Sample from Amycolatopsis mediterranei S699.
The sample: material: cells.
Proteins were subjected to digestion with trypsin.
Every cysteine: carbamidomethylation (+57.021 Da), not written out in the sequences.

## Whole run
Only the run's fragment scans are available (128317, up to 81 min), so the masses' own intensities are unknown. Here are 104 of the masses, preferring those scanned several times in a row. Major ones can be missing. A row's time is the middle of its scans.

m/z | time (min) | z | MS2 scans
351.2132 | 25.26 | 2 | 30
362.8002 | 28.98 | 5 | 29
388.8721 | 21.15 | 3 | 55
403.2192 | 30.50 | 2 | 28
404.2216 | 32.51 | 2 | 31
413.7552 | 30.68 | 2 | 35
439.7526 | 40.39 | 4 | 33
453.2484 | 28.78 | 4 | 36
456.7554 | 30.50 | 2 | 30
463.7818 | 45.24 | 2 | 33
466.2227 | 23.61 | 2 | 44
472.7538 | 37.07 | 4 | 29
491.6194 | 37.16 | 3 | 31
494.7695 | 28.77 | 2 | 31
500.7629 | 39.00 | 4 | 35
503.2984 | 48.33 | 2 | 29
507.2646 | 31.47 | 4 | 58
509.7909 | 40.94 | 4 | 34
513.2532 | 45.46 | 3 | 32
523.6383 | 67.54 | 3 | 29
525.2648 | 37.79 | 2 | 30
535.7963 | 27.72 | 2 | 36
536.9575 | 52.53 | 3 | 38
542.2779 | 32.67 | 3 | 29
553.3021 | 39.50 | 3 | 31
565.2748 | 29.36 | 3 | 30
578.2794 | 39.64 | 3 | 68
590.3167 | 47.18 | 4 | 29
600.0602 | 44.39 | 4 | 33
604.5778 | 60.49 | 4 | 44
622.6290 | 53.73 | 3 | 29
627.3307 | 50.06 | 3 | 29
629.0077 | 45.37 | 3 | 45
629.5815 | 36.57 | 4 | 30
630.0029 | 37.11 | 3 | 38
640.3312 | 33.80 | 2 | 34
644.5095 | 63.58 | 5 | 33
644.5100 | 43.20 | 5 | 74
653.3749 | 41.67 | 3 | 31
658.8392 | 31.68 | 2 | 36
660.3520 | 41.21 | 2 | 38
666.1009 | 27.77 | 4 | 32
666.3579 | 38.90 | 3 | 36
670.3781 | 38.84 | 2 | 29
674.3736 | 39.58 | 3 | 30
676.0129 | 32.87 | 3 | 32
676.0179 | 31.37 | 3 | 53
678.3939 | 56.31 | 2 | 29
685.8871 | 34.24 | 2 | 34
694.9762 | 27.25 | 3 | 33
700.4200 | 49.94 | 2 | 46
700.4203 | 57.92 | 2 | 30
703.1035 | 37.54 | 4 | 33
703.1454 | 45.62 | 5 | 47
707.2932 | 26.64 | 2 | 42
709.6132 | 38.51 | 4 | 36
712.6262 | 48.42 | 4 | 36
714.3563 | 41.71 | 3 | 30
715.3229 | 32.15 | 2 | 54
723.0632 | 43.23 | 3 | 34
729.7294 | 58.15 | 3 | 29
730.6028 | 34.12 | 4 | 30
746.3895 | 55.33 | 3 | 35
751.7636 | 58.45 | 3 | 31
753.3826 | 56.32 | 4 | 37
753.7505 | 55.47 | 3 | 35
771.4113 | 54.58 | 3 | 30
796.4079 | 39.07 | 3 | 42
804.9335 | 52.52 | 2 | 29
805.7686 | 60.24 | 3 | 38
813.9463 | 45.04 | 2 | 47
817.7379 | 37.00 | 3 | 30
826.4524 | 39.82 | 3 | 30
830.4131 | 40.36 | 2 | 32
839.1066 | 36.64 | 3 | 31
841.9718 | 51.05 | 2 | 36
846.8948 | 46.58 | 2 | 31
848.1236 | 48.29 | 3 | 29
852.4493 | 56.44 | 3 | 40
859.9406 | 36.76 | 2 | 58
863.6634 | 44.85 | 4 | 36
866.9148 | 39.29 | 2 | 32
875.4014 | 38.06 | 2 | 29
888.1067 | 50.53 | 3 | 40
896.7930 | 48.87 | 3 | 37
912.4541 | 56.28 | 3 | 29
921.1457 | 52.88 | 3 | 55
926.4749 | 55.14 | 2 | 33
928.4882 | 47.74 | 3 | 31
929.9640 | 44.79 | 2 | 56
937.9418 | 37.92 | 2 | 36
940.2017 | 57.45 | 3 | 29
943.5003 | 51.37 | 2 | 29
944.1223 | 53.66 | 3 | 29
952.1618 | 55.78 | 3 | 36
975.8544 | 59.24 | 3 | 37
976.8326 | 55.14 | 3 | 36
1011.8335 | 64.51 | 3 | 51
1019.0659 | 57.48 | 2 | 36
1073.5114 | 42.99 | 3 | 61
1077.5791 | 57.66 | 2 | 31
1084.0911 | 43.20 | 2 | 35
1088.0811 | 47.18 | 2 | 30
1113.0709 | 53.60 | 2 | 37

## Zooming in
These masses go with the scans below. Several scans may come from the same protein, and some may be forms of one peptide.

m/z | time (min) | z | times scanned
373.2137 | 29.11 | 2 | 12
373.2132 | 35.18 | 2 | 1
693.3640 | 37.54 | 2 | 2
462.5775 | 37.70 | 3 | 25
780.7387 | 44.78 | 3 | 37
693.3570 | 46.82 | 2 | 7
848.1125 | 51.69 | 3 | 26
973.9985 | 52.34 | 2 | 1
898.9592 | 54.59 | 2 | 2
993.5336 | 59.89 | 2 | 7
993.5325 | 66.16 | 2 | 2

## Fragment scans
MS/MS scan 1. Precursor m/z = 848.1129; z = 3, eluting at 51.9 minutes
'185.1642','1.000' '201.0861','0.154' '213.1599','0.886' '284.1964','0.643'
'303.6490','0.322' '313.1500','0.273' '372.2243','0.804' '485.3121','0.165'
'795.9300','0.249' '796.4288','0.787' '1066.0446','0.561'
Best match: LVAEPSGAVTTAAYLFHAEELPAGK (confidence 60%)
From: threonine ammonia-lyase (RAM_44045, A0A9R0UDT4), if the peptide is right
Peak annotations:
| m/z | ion |
|---|---|
| 185.1642 | a_2 |
| 201.0861 | internal-AE |
| 213.1599 | b_2 |
| 284.1964 | b_3 |
| 313.1500 | internal-PSGA |
| 372.2243 | y_4 |
| 485.3121 | y_5 |
| 796.4288 | y_8-H2O |

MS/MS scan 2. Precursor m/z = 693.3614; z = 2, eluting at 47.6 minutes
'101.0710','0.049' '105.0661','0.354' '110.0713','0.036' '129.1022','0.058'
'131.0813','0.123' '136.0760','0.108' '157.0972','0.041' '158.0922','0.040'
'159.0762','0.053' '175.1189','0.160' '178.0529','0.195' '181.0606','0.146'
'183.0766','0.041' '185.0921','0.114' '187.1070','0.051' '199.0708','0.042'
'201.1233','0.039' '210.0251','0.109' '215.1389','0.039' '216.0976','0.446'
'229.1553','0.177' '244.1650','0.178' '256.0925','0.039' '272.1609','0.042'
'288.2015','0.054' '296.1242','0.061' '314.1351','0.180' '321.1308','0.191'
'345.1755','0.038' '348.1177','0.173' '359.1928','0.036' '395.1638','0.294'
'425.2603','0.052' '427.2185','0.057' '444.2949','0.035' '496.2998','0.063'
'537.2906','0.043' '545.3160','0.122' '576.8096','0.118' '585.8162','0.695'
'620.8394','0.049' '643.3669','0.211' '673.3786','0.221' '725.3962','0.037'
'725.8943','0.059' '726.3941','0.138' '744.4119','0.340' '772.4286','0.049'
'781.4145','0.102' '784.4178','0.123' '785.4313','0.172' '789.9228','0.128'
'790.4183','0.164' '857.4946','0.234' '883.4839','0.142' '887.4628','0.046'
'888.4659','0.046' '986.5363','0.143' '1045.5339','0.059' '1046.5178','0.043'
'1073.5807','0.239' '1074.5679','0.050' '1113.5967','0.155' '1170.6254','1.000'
Best match: SQPSELTFAHLR (confidence 99%)
From: threonine ammonia-lyase (RAM_44045, A0A9R0UDT4)
Peak annotations:
| m/z | ion |
|---|---|
| 101.0710 | imm Q |
| 110.0713 | imm H |
| 157.0972 | internal-PS-CO |
| 158.0922 | y_1-NH3 |
| 175.1189 | y_1 |
| 185.0921 | internal-PS |
| 199.0708 | b_2-NH3 |
| 215.1389 | internal-LT |
| 216.0976 | b_2 |
| 288.2015 | y_2 |
| 296.1242 | b_3-NH3 |
| 314.1351 | internal-PSE |
| 425.2603 | y_3 |
| 427.2185 | internal-PSEL |
| 496.2998 | y_4 |
| 537.2906 | y_9²⁺ |
| 576.8096 | y_10-H2O²⁺ |
| 585.8162 | y_10²⁺ |
| 643.3669 | y_5 |
| 726.3941 | y_6-H2O |
| 744.4119 | y_6 |
| 857.4946 | y_7 |
| 986.5363 | y_8 |
| 1073.5807 | y_9 |
| 1170.6254 | y_10 |

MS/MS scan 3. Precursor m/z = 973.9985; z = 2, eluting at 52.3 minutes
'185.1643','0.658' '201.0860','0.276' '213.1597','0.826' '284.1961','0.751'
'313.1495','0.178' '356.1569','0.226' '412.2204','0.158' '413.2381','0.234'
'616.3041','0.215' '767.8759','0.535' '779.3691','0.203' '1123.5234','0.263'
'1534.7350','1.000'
Best match: LVAEPSGAVTTAAYLFHAE (confidence 90%)
From: threonine ammonia-lyase (RAM_44045, A0A9R0UDT4)
Peak annotations:
| m/z | ion |
|---|---|
| 185.1643 | a_2 |
| 201.0860 | y_2-H2O |
| 213.1597 | b_2 |
| 284.1961 | b_3 |
| 313.1495 | internal-PSGA |
| 356.1569 | y_3 |
| 412.2204 | internal-PSGAV |
| 413.2381 | b_4 |
| 616.3041 | y_5 |
| 767.8759 | y_15²⁺ |
| 779.3691 | y_6 |
| 1123.5234 | y_10 |
| 1534.7350 | y_15 |

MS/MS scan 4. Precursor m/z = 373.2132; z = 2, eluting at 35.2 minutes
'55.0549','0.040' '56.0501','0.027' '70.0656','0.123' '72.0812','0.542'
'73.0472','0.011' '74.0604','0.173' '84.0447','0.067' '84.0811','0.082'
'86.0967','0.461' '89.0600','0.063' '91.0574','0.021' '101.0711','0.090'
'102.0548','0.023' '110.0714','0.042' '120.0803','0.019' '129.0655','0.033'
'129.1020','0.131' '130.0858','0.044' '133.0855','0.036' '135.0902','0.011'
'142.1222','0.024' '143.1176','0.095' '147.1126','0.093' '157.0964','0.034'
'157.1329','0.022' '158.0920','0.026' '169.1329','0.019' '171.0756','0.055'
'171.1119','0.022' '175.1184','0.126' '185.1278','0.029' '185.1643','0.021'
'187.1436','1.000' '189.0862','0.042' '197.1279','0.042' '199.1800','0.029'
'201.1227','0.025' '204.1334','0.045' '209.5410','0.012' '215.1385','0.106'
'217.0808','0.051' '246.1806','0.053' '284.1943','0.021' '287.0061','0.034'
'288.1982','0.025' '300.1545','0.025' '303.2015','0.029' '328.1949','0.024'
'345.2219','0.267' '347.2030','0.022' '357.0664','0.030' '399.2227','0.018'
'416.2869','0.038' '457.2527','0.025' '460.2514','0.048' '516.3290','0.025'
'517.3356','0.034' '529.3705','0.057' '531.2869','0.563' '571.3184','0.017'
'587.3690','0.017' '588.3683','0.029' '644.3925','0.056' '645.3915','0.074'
Best match: TIADGLR (confidence 95%)
From: threonine ammonia-lyase (RAM_44045, A0A9R0UDT4)
Peak annotations:
| m/z | ion |
|---|---|
| 74.0604 | a_1 |
| 86.0967 | imm L/I |
| 143.1176 | internal-GL-CO |
| 157.1329 | internal-IA-CO |
| 158.0920 | y_1-NH3 |
| 171.1119 | internal-GL |
| 175.1184 | y_1 |
| 185.1278 | internal-IA |
| 187.1436 | a_2 |
| 197.1279 | b_2-H2O |
| 215.1385 | b_2 |
| 288.1982 | y_2 |
| 300.1545 | internal-IAD |
| 328.1949 | y_3-NH3 |
| 345.2219 | y_3 |
| 460.2514 | y_4 |
| 531.2869 | y_5 |
| 571.3184 | b_6 |

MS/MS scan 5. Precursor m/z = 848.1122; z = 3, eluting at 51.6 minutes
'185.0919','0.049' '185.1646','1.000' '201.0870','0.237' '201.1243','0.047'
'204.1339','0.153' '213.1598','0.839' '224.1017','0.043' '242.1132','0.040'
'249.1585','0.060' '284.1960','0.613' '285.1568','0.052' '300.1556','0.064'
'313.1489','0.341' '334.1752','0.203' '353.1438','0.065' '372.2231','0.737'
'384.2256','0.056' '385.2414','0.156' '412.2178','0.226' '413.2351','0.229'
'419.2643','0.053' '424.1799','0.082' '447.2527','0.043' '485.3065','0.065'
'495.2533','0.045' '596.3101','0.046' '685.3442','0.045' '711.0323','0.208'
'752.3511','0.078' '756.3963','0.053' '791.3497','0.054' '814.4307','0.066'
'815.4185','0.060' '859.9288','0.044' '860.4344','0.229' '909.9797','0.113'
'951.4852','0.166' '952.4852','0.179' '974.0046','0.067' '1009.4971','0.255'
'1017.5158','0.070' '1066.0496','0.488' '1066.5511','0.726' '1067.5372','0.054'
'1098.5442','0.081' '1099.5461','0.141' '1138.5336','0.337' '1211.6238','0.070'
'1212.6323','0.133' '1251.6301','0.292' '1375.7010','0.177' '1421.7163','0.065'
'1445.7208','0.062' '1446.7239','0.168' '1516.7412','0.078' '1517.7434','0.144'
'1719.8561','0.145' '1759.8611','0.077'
Compared with scan 3, this peptide measures about 595.33 Da heavier. The peaks in common include that scan's b_2, b_3 and b_4. Shifted by that mass: scan 3's y_3 to 951.4852 (y_9 here), y_5 to 1211.6238 (y_11 here).
Best match: LVAEPSGAVTTAAYLFHAEELPAGK (confidence 99%)
From: threonine ammonia-lyase (RAM_44045, A0A9R0UDT4)
Peak annotations:
| m/z | ion |
|---|---|
| 185.1646 | a_2 |
| 204.1339 | y_2 |
| 213.1598 | b_2 |
| 224.1017 | internal-PSG-H2O |
| 242.1132 | internal-PSG |
| 284.1960 | b_3 |
| 300.1556 | internal-VAE |
| 313.1489 | internal-PSGA |
| 372.2231 | y_4 |
| 385.2414 | a_4 |
| 412.2178 | internal-PSGAV |
| 413.2351 | b_4 |
| 485.3065 | y_5 |
| 814.4307 | y_8 |
| 859.9288 | y_16²⁺ |
| 951.4852 | y_9 |
| 952.4852 | y_9 13C |
| 1098.5442 | y_10 |
| 1211.6238 | y_11 |
| 1445.7208 | y_13 |

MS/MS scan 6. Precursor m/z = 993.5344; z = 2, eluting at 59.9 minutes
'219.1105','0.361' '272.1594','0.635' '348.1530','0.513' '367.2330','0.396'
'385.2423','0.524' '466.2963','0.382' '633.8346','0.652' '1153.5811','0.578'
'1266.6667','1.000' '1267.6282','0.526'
Best match: TVALVSGGNADPALFAEILAG (confidence 60%)
From: threonine ammonia-lyase (RAM_44045, A0A9R0UDT4), if the peptide is right
Peak annotations:
| m/z | ion |
|---|---|
| 219.1105 | internal-FA |
| 272.1594 | b_3 |
| 348.1530 | internal-FAE |
| 367.2330 | b_4-H2O |
| 385.2423 | b_4 |
| 466.2963 | b_5-H2O |
| 1153.5811 | b_13 |
| 1266.6667 | b_14 |

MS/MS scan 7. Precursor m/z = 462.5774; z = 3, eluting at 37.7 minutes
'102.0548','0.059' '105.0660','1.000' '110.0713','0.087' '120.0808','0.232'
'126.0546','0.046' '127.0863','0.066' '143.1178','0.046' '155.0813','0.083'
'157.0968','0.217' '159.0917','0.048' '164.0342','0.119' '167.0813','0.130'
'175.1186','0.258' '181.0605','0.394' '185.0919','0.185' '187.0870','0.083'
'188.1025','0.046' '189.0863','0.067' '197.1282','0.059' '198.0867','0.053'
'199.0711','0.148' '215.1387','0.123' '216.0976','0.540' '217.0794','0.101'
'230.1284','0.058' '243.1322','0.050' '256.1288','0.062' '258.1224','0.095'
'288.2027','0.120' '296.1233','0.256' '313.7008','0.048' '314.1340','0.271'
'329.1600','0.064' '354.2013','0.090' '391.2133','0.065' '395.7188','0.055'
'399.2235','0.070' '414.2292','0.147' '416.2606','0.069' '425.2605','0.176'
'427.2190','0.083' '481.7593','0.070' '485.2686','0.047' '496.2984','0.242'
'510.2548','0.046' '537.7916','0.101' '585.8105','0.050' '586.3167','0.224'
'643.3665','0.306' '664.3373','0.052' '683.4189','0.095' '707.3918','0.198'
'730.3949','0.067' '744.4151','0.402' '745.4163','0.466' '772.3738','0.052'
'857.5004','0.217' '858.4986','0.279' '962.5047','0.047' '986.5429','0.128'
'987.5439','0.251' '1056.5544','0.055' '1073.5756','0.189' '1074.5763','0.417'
The same neutral mass as scan 2, in a different charge state, but 10 min earlier. The peaks in common include that scan's y_3, y_4, y_5, y_6, y_7, y_8, y_9 and y_10²⁺.
Best match: SQPSELTFAHLR (confidence 99%)
From: threonine ammonia-lyase (RAM_44045, A0A9R0UDT4)
Peak annotations:
| m/z | ion |
|---|---|
| 102.0548 | imm E |
| 110.0713 | imm H |
| 120.0808 | imm F |
| 175.1186 | y_1 |
| 188.1025 | a_2 |
| 198.0867 | b_2-H2O |
| 199.0711 | b_2-NH3 |
| 216.0976 | b_2 |
| 288.2027 | y_2 |
| 296.1233 | b_3-NH3 |
| 314.1340 | internal-PSE |
| 425.2605 | y_3 |
| 427.2190 | internal-PSEL |
| 496.2984 | y_4 |
| 585.8105 | y_10²⁺ |
| 643.3665 | y_5 |
| 744.4151 | y_6 |
| 857.5004 | y_7 |
| 986.5429 | y_8 |
| 1056.5544 | y_9-NH3 |
| 1073.5756 | y_9 |

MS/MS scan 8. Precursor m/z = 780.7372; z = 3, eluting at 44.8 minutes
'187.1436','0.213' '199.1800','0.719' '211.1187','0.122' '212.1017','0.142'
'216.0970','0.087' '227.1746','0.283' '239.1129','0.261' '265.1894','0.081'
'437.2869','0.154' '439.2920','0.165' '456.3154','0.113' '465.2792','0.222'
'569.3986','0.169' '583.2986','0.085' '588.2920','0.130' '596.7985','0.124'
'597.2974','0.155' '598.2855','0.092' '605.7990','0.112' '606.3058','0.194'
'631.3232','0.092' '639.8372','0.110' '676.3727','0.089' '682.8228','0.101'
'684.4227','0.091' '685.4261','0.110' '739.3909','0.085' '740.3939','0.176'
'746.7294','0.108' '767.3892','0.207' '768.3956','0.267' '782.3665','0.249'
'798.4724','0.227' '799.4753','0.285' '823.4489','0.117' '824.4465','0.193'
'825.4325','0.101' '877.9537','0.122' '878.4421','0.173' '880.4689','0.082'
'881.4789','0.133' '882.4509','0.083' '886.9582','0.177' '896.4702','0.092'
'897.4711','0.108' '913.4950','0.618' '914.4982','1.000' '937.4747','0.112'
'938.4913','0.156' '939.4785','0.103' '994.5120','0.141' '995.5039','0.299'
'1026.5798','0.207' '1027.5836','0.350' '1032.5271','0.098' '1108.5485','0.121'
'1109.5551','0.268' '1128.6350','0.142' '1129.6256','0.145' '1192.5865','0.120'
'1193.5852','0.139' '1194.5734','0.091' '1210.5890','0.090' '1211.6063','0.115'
Best match: none found

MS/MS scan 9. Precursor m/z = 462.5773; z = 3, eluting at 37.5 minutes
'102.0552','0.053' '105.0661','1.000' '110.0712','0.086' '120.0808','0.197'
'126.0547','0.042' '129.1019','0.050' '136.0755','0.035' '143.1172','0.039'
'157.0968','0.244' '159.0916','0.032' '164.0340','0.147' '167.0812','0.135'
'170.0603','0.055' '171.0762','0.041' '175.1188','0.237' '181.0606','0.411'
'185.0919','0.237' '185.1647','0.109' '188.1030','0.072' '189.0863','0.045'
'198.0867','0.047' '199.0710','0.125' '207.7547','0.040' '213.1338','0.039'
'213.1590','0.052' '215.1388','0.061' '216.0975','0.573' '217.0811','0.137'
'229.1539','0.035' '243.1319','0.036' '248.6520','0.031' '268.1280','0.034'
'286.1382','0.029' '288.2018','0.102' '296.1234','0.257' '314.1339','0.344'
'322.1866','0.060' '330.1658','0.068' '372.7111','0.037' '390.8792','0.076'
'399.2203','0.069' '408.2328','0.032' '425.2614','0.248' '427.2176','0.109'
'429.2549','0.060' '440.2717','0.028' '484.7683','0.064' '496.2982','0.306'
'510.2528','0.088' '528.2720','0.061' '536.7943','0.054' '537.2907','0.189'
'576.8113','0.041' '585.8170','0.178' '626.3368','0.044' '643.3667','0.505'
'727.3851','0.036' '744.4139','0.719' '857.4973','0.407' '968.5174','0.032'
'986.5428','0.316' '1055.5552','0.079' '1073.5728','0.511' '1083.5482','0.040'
The same precursor as scan 7 and at about the same time. The peaks in common include that scan's y_3, y_4, y_5, y_6, y_7, y_8, y_9 and y_10²⁺.
Best match: SQPSELTFAHLR (confidence 99%)
From: threonine ammonia-lyase (RAM_44045, A0A9R0UDT4)
Peak annotations:
| m/z | ion |
|---|---|
| 102.0552 | imm E |
| 110.0712 | imm H |
| 120.0808 | imm F |
| 157.0968 | internal-PS-CO |
| 167.0812 | internal-PS-H2O |
| 175.1188 | y_1 |
| 185.0919 | internal-PS |
| 188.1030 | a_2 |
| 189.0863 | internal-SE-CO |
| 198.0867 | b_2-H2O |
| 199.0710 | b_2-NH3 |
| 213.1338 | y_3²⁺ |
| 215.1388 | internal-LT |
| 216.0975 | b_2 |
| 217.0811 | internal-SE |
| 243.1319 | internal-EL |
| 248.6520 | y_4²⁺ |
| 288.2018 | y_2 |
| 296.1234 | b_3-NH3 |
| 314.1339 | internal-PSE |
| 322.1866 | y_5²⁺ |
| 330.1658 | internal-SEL |
| 372.7111 | y_6²⁺ |
| 390.8792 | y_10³⁺ |
| 408.2328 | y_3-NH3 |
| 425.2614 | y_3 |
| 427.2176 | internal-PSEL |
| 429.2549 | y_7²⁺ |
| 484.7683 | y_8-H2O²⁺ |
| 496.2982 | y_4 |
| 537.2907 | y_9²⁺ |
| 576.8113 | y_10-H2O²⁺ |
| 585.8170 | y_10²⁺ |
| 626.3368 | y_5-NH3 |
| 643.3667 | y_5 |
| 727.3851 | y_6-NH3 |
| 744.4139 | y_6 |
| 857.4973 | y_7 |
| 986.5428 | y_8 |
| 1055.5552 | y_9-H2O |
| 1073.5728 | y_9 |

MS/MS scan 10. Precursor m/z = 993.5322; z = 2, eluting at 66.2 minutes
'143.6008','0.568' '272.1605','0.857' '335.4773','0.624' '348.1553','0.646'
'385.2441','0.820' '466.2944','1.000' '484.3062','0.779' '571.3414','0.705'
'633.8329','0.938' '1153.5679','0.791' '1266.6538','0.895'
Best match: TVALVSGGNADPALFAEILAG (confidence 90%)
From: threonine ammonia-lyase (RAM_44045, A0A9R0UDT4)
Peak annotations:
| m/z | ion |
|---|---|
| 272.1605 | b_3 |
| 348.1553 | internal-FAE |
| 385.2441 | b_4 |
| 466.2944 | b_5-H2O |
| 484.3062 | b_5 |
| 571.3414 | b_6 |
| 1153.5679 | b_13 |
| 1266.6538 | b_14 |

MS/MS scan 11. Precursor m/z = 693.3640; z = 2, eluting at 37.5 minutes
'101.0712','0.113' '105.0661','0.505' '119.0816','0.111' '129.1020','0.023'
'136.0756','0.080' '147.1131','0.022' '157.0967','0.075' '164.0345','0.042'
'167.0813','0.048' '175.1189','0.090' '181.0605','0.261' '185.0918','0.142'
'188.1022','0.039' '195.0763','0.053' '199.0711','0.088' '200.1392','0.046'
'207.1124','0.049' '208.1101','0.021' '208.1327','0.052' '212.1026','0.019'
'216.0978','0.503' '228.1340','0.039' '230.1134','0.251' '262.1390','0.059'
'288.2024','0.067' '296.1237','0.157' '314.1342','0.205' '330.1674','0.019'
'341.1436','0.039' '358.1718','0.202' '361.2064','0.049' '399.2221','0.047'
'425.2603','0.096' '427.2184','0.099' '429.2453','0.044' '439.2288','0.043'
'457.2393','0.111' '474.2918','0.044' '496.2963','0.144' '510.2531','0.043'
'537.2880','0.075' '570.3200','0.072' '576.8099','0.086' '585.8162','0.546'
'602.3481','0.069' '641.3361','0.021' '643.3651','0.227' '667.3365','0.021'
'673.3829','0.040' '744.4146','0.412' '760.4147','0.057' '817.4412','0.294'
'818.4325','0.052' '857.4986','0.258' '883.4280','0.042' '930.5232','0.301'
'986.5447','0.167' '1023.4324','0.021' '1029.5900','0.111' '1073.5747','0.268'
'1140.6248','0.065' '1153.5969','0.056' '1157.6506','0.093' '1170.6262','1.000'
The same neutral mass as scan 7, in a different charge state and at about the same time. Recurring here: that scan's y_3, y_4, y_5, y_6, y_7, y_8, y_9 and y_10²⁺.
Best match: SQPSELTFAHLR (confidence 99%)
From: threonine ammonia-lyase (RAM_44045, A0A9R0UDT4)
Peak annotations:
| m/z | ion |
|---|---|
| 101.0712 | imm Q |
| 157.0967 | internal-PS-CO |
| 167.0813 | internal-PS-H2O |
| 175.1189 | y_1 |
| 185.0918 | internal-PS |
| 188.1022 | a_2 |
| 199.0711 | b_2-NH3 |
| 216.0978 | b_2 |
| 288.2024 | y_2 |
| 296.1237 | b_3-NH3 |
| 314.1342 | internal-PSE |
| 330.1674 | internal-SEL |
| 425.2603 | y_3 |
| 427.2184 | internal-PSEL |
| 496.2963 | y_4 |
| 537.2880 | y_9²⁺ |
| 576.8099 | y_10-H2O²⁺ |
| 585.8162 | y_10²⁺ |
| 641.3361 | y_11-NH3²⁺ |
| 643.3651 | y_5 |
| 744.4146 | y_6 |
| 857.4986 | y_7 |
| 986.5447 | y_8 |
| 1073.5747 | y_9 |
| 1153.5969 | y_10-NH3 |
| 1170.6262 | y_10 |
Likely co-fragmented peptide: TQQVLGSAGALVDK/2 at m/z 693.89, with y_1 147.1131, b_2 230.1134, y_2 262.1390, b_3 358.1718, y_3 361.2064, b_4 457.2393, y_4 474.2918, b_5 570.3200, y_6 602.3481, y_7 673.3829, y_8 760.4147, y_9 817.4412, y_10 930.5232, y_11 1029.5900, y_12 1157.6506

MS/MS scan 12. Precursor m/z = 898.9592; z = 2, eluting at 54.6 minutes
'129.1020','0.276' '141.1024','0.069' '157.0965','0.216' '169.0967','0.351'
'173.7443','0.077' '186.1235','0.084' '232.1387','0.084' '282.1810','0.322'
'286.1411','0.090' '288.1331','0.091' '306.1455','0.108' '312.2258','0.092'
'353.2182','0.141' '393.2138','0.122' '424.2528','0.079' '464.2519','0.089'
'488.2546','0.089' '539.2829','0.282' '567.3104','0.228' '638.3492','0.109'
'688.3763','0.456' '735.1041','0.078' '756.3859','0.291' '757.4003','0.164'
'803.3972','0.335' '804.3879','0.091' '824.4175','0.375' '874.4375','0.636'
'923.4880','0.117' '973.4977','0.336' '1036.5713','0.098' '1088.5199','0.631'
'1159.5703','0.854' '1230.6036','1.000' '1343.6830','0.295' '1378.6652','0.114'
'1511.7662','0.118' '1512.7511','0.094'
Best match: GVEPALAADVADSLQQGR (confidence 99%)
From: threonine ammonia-lyase (RAM_44045, A0A9R0UDT4)
Peak annotations:
| m/z | ion |
|---|---|
| 129.1020 | a_2 |
| 141.1024 | internal-PA-CO |
| 157.0965 | b_2 |
| 169.0967 | internal-PA |
| 232.1387 | y_2 |
| 282.1810 | internal-PAL |
| 286.1411 | b_3 |
| 353.2182 | internal-PALA |
| 424.2528 | internal-PALAA |
| 488.2546 | y_4 |
| 539.2829 | internal-PALAAD |
| 567.3104 | b_6 |
| 638.3492 | b_7 |
| 688.3763 | y_6 |
| 756.3859 | y_15²⁺ |
| 803.3972 | y_7 |
| 824.4175 | b_9 |
| 874.4375 | y_8 |
| 923.4880 | b_10 |
| 973.4977 | y_9 |
| 1088.5199 | y_10 |
| 1159.5703 | y_11 |
| 1230.6036 | y_12 |
| 1343.6830 | y_13 |
| 1511.7662 | y_15 |

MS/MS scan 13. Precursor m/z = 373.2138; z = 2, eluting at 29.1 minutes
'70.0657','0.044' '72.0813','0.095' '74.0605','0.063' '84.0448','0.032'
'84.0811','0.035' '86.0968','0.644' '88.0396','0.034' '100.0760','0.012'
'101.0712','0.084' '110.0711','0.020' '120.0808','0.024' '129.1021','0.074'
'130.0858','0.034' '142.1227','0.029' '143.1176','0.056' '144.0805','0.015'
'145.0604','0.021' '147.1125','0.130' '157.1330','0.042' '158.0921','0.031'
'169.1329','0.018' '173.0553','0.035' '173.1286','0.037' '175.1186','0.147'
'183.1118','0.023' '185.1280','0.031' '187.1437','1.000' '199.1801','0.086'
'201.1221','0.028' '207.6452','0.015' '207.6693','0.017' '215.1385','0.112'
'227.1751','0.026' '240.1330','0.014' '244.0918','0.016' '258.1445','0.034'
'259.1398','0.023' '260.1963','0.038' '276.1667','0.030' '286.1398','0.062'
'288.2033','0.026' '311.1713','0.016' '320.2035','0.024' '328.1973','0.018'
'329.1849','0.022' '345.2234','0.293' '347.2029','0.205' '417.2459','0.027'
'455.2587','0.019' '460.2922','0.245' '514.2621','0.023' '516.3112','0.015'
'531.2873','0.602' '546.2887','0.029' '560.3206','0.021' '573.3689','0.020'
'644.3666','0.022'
Same precursor as scan 4, but 6 min earlier. The peaks in common include that scan's b_2, y_1, y_2, y_3 and y_5.
Best match: TIADGLR (confidence 90%)
From: threonine ammonia-lyase (RAM_44045, A0A9R0UDT4)
Peak annotations:
| m/z | ion |
|---|---|
| 74.0605 | a_1 |
| 86.0968 | imm L/I |
| 88.0396 | imm D |
| 145.0604 | internal-DG-CO |
| 157.1330 | internal-IA-CO |
| 158.0921 | y_1-NH3 |
| 173.0553 | internal-DG |
| 175.1186 | y_1 |
| 185.1280 | internal-IA |
| 187.1437 | a_2 |
| 215.1385 | b_2 |
| 244.0918 | internal-ADG |
| 286.1398 | internal-DGL |
| 288.2033 | y_2 |
| 328.1973 | y_3-NH3 |
| 345.2234 | y_3 |
| 514.2621 | y_5-NH3 |
| 531.2873 | y_5 |
| 644.3666 | y_6 |

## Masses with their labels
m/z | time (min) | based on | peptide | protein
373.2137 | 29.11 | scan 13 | TIADGLR | threonine ammonia-lyase (A0A9R0UDT4)
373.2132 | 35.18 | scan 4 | TIADGLR | threonine ammonia-lyase (A0A9R0UDT4)
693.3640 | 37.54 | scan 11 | SQPSELTFAHLR | threonine ammonia-lyase (A0A9R0UDT4)
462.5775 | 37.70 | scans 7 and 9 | SQPSELTFAHLR | threonine ammonia-lyase (A0A9R0UDT4)
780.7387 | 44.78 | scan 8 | unknown | -
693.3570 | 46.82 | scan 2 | SQPSELTFAHLR | threonine ammonia-lyase (A0A9R0UDT4)
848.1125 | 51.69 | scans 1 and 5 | LVAEPSGAVTTAAYLFHAEELPAGK | threonine ammonia-lyase (A0A9R0UDT4)
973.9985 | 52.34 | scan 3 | LVAEPSGAVTTAAYLFHAE | threonine ammonia-lyase (A0A9R0UDT4)
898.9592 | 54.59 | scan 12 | GVEPALAADVADSLQQGR | threonine ammonia-lyase (A0A9R0UDT4)
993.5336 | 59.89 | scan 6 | TVALVSGGNADPALFAEILAG (uncertain) | threonine ammonia-lyase (A0A9R0UDT4), if the peptide is right
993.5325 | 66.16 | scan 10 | TVALVSGGNADPALFAEILAG | threonine ammonia-lyase (A0A9R0UDT4)

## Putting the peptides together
- Scans 2, 3, 4, 5, 7, 9, 10, 11, 12 and 13: 6 peptides of threonine ammonia-lyase (RAM_44045, A0A9R0UDT4). These scans cover residues 197-214, 226-244 and 271-316 of its 316 residues. Scans 1 and 6 may belong here too.